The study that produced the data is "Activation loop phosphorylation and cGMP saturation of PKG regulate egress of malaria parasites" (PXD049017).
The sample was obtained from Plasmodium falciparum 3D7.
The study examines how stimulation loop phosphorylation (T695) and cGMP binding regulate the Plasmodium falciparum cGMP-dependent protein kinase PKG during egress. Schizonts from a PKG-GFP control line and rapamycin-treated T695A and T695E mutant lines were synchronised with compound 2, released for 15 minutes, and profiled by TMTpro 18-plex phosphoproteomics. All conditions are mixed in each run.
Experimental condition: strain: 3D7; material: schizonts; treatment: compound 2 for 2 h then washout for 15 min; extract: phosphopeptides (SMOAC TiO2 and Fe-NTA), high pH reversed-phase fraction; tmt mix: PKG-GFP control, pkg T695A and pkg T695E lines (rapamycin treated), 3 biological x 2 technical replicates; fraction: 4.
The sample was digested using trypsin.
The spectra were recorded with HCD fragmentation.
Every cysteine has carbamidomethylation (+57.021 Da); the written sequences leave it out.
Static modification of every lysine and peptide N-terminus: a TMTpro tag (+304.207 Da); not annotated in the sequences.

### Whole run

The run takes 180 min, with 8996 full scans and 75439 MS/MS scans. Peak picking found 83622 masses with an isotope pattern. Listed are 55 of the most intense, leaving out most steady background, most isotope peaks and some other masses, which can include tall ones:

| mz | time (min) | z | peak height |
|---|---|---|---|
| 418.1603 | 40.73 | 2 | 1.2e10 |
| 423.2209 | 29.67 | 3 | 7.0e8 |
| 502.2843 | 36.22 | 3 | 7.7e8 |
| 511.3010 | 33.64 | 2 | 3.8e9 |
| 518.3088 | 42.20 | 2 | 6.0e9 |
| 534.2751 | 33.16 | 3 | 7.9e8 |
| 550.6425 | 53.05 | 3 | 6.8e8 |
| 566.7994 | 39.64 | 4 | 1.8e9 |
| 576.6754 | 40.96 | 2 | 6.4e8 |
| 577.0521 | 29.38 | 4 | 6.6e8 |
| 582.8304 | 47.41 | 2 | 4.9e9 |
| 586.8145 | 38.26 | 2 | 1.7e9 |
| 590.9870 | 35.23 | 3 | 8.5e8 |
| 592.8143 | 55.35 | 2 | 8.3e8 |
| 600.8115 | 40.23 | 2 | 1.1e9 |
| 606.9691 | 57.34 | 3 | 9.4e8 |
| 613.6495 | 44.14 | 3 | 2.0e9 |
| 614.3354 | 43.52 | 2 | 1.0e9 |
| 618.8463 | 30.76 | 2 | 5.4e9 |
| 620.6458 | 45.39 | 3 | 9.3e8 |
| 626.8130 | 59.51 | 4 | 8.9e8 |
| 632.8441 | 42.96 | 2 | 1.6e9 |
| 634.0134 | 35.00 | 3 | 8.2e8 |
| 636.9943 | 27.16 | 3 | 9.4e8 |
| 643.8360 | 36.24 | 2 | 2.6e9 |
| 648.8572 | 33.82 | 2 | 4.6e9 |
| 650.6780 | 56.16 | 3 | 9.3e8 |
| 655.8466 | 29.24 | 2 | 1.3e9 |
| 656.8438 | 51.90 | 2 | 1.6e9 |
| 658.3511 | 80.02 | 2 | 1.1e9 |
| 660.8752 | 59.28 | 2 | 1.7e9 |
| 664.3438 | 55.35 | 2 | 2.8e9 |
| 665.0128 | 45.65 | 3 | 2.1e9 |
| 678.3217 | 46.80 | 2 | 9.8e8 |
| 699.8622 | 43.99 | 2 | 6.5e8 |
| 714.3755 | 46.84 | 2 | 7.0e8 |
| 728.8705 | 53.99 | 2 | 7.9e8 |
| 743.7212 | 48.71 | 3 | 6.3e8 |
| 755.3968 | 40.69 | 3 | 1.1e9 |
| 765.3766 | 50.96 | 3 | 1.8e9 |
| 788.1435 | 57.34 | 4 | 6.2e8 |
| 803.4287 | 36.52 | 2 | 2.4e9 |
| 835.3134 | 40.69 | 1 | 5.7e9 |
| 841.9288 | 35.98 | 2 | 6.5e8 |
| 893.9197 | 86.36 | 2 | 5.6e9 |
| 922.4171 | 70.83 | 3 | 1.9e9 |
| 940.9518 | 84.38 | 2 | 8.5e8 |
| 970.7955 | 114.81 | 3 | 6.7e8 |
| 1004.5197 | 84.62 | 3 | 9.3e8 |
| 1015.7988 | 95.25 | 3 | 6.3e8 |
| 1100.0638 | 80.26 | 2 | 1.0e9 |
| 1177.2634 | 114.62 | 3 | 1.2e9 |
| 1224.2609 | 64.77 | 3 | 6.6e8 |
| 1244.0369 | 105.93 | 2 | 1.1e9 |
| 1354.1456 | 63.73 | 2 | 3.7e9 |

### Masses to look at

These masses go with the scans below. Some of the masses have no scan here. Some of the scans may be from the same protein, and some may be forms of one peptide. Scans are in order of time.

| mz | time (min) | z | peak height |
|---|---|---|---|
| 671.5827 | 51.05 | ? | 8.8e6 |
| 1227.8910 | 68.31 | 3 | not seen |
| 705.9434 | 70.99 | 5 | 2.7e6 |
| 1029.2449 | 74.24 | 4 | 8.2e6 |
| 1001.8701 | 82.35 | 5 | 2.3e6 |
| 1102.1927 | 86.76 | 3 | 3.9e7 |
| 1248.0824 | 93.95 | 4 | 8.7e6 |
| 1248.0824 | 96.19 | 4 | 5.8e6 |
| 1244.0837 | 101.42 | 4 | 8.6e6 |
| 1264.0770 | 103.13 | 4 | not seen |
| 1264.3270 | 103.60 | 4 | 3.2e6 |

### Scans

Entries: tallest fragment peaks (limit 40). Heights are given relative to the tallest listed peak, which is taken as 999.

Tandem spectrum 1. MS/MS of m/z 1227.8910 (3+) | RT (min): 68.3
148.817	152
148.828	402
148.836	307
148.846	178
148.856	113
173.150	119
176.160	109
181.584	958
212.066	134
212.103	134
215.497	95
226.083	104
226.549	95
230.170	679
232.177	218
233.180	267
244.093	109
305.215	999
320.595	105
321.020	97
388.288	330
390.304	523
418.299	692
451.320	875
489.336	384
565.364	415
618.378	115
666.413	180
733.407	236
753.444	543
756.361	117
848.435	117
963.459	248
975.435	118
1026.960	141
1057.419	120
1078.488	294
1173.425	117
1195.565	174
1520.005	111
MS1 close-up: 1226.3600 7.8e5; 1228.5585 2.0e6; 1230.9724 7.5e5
Interpretation: LAEDDDDNNNNNERFPNS[Phospho]NENISTNK
Confidence in the match: 0.85
Explained peaks:
  212.103 PN internal
  226.083 NE-H2O internal
  244.093 NE internal
  305.215 intact tag
  390.304 a1+
  418.299 b1+
  451.320 y1+
  489.336 b2+
  565.364 y2+
  618.378 b3+
  666.413 y3+
  733.407 b4+
  753.444 y4+
  848.435 b5+
  963.459 b6+
  1078.488 b7+

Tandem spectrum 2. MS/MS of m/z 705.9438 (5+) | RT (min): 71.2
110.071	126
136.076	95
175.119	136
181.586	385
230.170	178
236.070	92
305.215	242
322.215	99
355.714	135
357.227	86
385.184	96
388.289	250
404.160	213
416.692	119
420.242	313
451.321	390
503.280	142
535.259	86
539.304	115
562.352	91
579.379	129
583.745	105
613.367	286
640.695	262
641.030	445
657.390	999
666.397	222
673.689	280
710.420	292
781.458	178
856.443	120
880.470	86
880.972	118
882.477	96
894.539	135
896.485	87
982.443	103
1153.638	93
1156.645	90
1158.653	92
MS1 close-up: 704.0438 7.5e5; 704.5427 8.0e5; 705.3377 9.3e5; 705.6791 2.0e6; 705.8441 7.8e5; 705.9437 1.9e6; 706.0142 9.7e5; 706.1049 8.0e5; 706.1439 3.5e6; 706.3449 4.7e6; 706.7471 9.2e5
Interpretation: S[Phospho]ETEEDLDLERDEDKHDAPPVIER
Confidence in the match: 0.80
Could also be: SET[Phospho]EEDLDLERDEDKHDAPPVIER (0.10)
Localization is not certain.
Explained peaks for the leading candidate:
  110.071 H immonium
  175.119 y1+
  305.215 intact tag
  355.714 y6++
  503.280 b2-H3PO4+
  613.367 y5+
  710.420 y6+
  781.458 y7+
  896.485 y8+

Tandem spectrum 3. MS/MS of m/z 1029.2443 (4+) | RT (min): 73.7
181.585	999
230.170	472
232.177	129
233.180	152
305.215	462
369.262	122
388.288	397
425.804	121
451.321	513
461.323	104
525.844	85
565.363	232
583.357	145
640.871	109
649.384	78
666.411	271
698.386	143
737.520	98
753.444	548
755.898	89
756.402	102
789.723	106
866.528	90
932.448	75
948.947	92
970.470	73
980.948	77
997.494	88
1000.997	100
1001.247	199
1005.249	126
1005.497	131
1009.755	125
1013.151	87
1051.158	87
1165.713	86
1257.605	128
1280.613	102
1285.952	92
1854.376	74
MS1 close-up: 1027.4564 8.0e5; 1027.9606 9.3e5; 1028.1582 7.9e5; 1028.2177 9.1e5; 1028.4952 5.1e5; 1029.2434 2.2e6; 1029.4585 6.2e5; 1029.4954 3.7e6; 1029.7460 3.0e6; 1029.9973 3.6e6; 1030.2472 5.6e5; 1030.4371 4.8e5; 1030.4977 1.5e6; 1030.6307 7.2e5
Compared with scan 1, this peptide measures about 432.30 Da heavier. Recurring here: scan 1's y1+, y2+, y3+ and y4+. Moved by the same mass: scan 1's b4+ to 1165.713 (b5+ here).
Interpretation: KLAEDDDDNNNNNERFPNS[Phospho]NENISTNK
Confidence in the match: 0.99
Explained peaks:
  305.215 intact tag
  369.262 b1++
  425.804 b2++
  451.321 y1+
  461.323 b3++
  525.844 b4++
  565.363 y2+
  583.357 b5++
  640.871 b6++
  649.384 y3-NH3+
  666.411 y3+
  698.386 b7++
  737.520 b1+
  753.444 y4+
  755.898 b8++
  756.402 b8++ isotope
  866.528 y5+
  1165.713 b5+

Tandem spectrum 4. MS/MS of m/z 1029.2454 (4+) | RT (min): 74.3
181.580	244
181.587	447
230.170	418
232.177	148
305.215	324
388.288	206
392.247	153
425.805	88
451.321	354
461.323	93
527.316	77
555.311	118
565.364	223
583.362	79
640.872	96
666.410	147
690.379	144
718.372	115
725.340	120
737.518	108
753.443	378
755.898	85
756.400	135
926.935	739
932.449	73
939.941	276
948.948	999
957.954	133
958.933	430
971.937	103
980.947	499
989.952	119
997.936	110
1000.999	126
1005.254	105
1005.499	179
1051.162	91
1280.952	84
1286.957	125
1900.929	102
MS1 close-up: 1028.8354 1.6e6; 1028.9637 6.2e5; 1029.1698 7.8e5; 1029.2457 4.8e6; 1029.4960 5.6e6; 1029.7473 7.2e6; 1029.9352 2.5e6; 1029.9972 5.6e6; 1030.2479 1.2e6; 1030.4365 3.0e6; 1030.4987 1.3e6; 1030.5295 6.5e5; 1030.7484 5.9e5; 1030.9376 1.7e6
The same precursor as scan 3. Shared peaks include scan 3's b3++, b5++, b6++, b8++, y1+, y2+, y3+ and y4+.
Interpretation: KLAEDDDDNNNNNERFPNS[Phospho]NENISTNK
Confidence in the match: 0.90
Explained peaks:
  305.215 intact tag
  425.805 b2++
  451.321 y1+
  461.323 b3++
  555.311 y7++
  565.364 y2+
  583.362 b5++
  640.872 b6++
  666.410 y3+
  737.518 b1+
  753.443 y4+
  755.898 b8++
  756.400 b8++ isotope

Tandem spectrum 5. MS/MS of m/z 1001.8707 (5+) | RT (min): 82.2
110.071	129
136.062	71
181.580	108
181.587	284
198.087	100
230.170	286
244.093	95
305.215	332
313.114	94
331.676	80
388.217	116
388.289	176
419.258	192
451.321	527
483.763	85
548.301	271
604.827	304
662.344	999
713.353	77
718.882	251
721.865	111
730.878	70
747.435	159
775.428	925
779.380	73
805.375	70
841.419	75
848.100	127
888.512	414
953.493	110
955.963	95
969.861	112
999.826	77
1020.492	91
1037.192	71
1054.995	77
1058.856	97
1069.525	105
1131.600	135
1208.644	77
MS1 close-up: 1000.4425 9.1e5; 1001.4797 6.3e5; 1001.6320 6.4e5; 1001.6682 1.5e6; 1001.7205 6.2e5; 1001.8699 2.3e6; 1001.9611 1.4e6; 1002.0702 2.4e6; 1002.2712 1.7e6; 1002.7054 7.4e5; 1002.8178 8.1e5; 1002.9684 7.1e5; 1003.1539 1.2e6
Interpretation: NENLLNENNM[Oxidation]DNINM[Oxidation]QEKS[Phospho]ETEEDLDLERDEDK
Confidence in the match: 0.85
Explained peaks:
  244.093 EN internal
  305.215 intact tag
  419.258 b1+
  451.321 y1+
  483.763 y5++
  548.301 b2+
  604.827 y7++
  662.344 b3+
  718.882 y9++
  747.435 a4+
  775.428 b4+
  888.512 b5+
  955.963 y13++
  1020.492 y14++
  1054.995 y15-H3PO4++
  1131.600 b7+
  1208.644 y7+

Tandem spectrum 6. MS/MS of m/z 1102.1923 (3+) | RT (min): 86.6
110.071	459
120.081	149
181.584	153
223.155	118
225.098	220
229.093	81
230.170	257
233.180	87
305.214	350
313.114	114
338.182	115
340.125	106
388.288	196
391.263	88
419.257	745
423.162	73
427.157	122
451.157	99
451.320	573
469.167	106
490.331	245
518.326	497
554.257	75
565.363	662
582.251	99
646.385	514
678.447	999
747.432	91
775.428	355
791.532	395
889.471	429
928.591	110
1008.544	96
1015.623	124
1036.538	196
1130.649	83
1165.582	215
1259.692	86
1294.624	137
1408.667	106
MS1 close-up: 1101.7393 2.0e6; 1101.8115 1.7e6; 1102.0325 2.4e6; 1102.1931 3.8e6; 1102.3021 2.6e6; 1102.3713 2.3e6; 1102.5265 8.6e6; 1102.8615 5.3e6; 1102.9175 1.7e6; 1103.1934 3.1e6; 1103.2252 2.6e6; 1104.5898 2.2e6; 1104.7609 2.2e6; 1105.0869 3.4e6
Interpretation: NVQENFEENT[Phospho]DNNIEDSHILNK
Confidence in the match: 0.99
Explained peaks:
  110.071 H immonium
  120.081 F immonium
  225.098 SH internal
  229.093 NN internal
  305.214 intact tag
  338.182 SHI internal
  340.125 DSH internal
  391.263 a1+
  419.257 b1+
  451.320 y1+
  469.167 EDSH internal
  490.331 a2+
  518.326 b2+
  565.363 y2+
  646.385 b3+
  678.447 y3+
  747.432 a4+
  775.428 b4+
  791.532 y4+
  889.471 b5+
  928.591 y5+
  1008.544 a6+
  1015.623 y6+
  1036.538 b6+
  1130.649 y7+
  1165.582 b7+
  1259.692 y8+
  1294.624 b8+
  1408.667 b9+

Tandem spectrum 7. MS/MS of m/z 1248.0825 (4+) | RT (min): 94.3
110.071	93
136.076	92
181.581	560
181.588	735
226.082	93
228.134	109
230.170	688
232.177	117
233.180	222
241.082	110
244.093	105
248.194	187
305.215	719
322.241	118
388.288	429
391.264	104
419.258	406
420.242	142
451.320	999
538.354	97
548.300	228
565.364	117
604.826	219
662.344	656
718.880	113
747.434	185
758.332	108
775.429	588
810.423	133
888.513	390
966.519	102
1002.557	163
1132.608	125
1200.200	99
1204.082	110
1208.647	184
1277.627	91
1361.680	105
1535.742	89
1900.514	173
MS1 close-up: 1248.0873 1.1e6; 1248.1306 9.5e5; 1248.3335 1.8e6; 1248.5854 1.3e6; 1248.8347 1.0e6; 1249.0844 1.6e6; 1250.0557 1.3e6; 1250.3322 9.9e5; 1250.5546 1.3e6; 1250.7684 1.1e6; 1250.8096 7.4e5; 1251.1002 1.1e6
Interpretation: NENLLNENNM[Oxidation]DNINMQEKS[Phospho]ETEEDLDLERDEDK
Confidence in the match: 0.35
Could also be: NENLLNENNMDNINM[Oxidation]QEKS[Phospho]ETEEDLDLERDEDK (0.35); NENLLNENNM[Oxidation]DNINMQEKSET[Phospho]EEDLDLERDEDK (0.20)
Localization is not certain.
Explained peaks for the leading candidate:
  226.082 EN-H2O internal
  228.134 NL internal
  244.093 EN internal
  305.215 intact tag
  391.264 a1+
  419.258 b1+
  451.320 y1+
  548.300 b2+
  604.826 y7++
  662.344 b3+
  718.880 y9++
  747.434 a4+
  775.429 b4+
  810.423 y4+
  888.513 b5+
  966.519 y5+
  1002.557 b6+
  1208.647 y7+

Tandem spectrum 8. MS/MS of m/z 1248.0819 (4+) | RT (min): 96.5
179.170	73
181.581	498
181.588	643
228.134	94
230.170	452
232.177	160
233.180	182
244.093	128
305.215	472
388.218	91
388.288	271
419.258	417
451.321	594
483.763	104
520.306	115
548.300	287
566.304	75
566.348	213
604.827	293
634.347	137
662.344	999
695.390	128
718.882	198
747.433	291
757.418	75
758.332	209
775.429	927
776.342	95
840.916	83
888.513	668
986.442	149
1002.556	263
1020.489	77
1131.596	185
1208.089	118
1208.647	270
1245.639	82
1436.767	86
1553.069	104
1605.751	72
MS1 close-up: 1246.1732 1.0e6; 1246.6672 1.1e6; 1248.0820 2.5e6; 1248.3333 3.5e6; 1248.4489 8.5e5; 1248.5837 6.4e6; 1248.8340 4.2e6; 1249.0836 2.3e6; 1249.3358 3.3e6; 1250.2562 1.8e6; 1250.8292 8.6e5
Relative to scan 5, the neutral mass is about 16.02 Da lighter. Shared peaks include that scan's b5+, b7+, y1+, y5++, y7+, y7++, y9++ and y14++.
Interpretation: NENLLNENNMDNINM[Oxidation]QEKS[Phospho]ETEEDLDLERDEDK
Confidence in the match: 0.75
Could also be: NENLLNENNMDNINM[Oxidation]QEKSET[Phospho]EEDLDLERDEDK (0.15); NENLLNENNM[Oxidation]DNINMQEKS[Phospho]ETEEDLDLERDEDK (0.10)
Localization is not certain.
Explained peaks for the leading candidate:
  228.134 NL internal
  244.093 EN internal
  305.215 intact tag
  419.258 b1+
  451.321 y1+
  483.763 y5++
  520.306 a2+
  548.300 b2+
  566.348 y2+
  604.827 y7++
  634.347 a3+
  662.344 b3+
  695.390 y3+
  718.882 y9++
  747.433 a4+
  757.418 b4-H2O+
  775.429 b4+
  840.916 y11++
  888.513 b5+
  1002.556 b6+
  1020.489 y14++
  1131.596 b7+
  1208.647 y7+
  1245.639 b8+
  1436.767 y9+
  1605.751 b11+

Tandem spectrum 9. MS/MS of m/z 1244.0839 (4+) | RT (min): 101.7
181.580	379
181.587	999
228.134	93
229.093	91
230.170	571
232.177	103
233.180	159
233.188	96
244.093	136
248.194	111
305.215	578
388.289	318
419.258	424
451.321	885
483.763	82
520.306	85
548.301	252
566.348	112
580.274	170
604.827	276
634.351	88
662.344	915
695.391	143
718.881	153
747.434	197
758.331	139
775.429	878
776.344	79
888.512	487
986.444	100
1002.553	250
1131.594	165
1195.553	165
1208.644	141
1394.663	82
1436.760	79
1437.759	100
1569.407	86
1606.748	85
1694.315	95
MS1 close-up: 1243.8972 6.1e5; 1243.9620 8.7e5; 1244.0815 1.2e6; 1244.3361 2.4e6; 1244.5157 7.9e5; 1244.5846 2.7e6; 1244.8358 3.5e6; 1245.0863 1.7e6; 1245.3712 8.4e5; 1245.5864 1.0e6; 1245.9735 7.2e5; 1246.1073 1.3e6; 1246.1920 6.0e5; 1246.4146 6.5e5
Relative to scan 5, the neutral mass is about 32.01 Da lighter. The peaks in common include that scan's b4+, b5+, b7+, y1+, y5++, y7+, y7++ and y9++.
Interpretation: NENLLNENNMDNINMQEKS[Phospho]ETEEDLDLERDEDK
Confidence in the match: 0.60
Could also be: NENLLNENNMDNINMQEKSET[Phospho]EEDLDLERDEDK (0.30)
Localization is not certain.
Explained peaks for the leading candidate:
  228.134 NL internal
  229.093 NN internal
  244.093 EN internal
  305.215 intact tag
  419.258 b1+
  451.321 y1+
  483.763 y5++
  520.306 a2+
  548.301 b2+
  566.348 y2+
  604.827 y7++
  634.351 a3+
  662.344 b3+
  695.391 y3+
  718.881 y9++
  747.434 a4+
  775.429 b4+
  888.512 b5+
  1002.553 b6+
  1131.594 b7+
  1208.644 y7+
  1436.760 y9+
  1437.759 y9+ isotope

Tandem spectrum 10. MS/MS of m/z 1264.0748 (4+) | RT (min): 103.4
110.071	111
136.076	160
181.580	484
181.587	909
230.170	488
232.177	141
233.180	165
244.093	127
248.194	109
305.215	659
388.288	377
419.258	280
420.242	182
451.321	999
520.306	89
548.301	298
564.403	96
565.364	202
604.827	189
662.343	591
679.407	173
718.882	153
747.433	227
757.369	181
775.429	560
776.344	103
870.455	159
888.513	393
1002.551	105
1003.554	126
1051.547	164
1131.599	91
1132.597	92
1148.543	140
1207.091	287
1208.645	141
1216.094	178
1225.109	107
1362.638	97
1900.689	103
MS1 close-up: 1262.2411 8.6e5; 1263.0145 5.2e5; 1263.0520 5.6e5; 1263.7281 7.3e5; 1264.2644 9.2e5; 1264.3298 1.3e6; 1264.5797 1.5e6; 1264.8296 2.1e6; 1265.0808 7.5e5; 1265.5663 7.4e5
Against scan 5, this peptide measures about 47.95 Da heavier. Recurring here: that scan's b3+, b4+, b5+, b7+, y1+, y7+, y7++ and y9++.
Interpretation: NENLLNENNMDNINMQEKS[Phospho]ET[Phospho]EEDLDLERDEDK
Confidence in the match: 0.90
Explained peaks:
  305.215 intact tag
  419.258 b1+
  451.321 y1+
  520.306 a2+
  548.301 b2+
  604.827 y7++
  662.343 b3+
  718.882 y9++
  747.433 a4+
  775.429 b4+
  888.513 b5+
  1002.551 b6+
  1003.554 b6+ isotope
  1131.599 b7+
  1132.597 b7+ isotope
  1208.645 y7+

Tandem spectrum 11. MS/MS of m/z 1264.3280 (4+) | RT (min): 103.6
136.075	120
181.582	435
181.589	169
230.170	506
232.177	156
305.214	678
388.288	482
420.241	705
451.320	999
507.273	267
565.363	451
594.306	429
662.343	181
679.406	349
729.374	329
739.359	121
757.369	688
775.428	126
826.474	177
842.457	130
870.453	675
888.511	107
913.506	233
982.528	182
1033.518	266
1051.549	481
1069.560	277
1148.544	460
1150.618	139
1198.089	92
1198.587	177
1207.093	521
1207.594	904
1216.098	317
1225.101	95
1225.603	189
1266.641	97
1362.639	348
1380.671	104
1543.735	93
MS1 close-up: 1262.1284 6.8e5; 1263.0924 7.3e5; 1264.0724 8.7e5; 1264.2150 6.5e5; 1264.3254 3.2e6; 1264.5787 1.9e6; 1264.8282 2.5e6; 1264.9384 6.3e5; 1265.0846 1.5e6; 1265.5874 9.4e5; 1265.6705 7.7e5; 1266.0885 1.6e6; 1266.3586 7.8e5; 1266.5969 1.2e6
Interpretation: DSTENNM[Oxidation]NTDEHNYYNNGNISSNDLENNIQTNNRNNNK at M+1
Confidence in the match: 0.35
Could also be: NENLLNENNMDNINMQEKS[Phospho]ET[Phospho]EEDLDLERDEDK at M+1 (0.20)
Another sequence also explains some of the peaks.
Explained peaks for the leading candidate:
  136.075 Y immonium
  305.214 intact tag
  420.241 b1+
  451.320 y1+
  507.273 b2+
  565.363 y2+
  679.406 y3+

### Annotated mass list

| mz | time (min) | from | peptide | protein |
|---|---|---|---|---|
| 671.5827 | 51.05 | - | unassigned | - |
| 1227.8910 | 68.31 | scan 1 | LAEDDDDNNNNNERFPNS[Phospho]NENISTNK | Uncharacterized protein (A0A5K1K9F6) |
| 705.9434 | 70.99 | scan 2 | S[Phospho]ETEEDLDLERDEDKHDAPPVIER (site uncertain) | protein-serine/threonine phosphatase (Q8IHY0) |
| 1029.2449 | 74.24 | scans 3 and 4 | KLAEDDDDNNNNNERFPNS[Phospho]NENISTNK | Uncharacterized protein (A0A5K1K9F6) |
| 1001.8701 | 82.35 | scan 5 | NENLLNENNM[Oxidation]DNINM[Oxidation]QEKS[Phospho]ETEEDLDLERDEDK | protein-serine/threonine phosphatase (Q8IHY0) |
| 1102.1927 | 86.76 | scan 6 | NVQENFEENT[Phospho]DNNIEDSHILNK | Uncharacterized protein (A0A5K1K9F6) |
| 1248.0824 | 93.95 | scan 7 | NENLLNENNM[Oxidation]DNINMQEKS[Phospho]ETEEDLDLERDEDK (site uncertain) | protein-serine/threonine phosphatase (Q8IHY0) |
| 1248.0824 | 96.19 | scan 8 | NENLLNENNMDNINM[Oxidation]QEKS[Phospho]ETEEDLDLERDEDK (site uncertain) | protein-serine/threonine phosphatase (Q8IHY0) |
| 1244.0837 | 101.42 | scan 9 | NENLLNENNMDNINMQEKS[Phospho]ETEEDLDLERDEDK (site uncertain) | protein-serine/threonine phosphatase (Q8IHY0) |
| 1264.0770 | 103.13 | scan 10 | NENLLNENNMDNINMQEKS[Phospho]ET[Phospho]EEDLDLERDEDK | protein-serine/threonine phosphatase (Q8IHY0) |
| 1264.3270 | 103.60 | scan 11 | DSTENNM[Oxidation]NTDEHNYYNNGNISSNDLENNIQTNNRNNNK at M+1 (only a guess) | Novel putative transporter 1, putative (Q8I291), if the peptide is right |

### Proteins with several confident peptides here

- Scans 1, 3, 4 and 6: 3 peptides of Uncharacterized protein (PF3D7_1345400, A0A5K1K9F6). These scans cover residues 50-71 and 116-142 of its 1474 residues.
- Scans 2, 5, 7, 8, 9 and 10: 2 peptides of protein-serine/threonine phosphatase (PF3D7_1138500, Q8IHY0). These scans cover residues 821-862 of its 924 residues.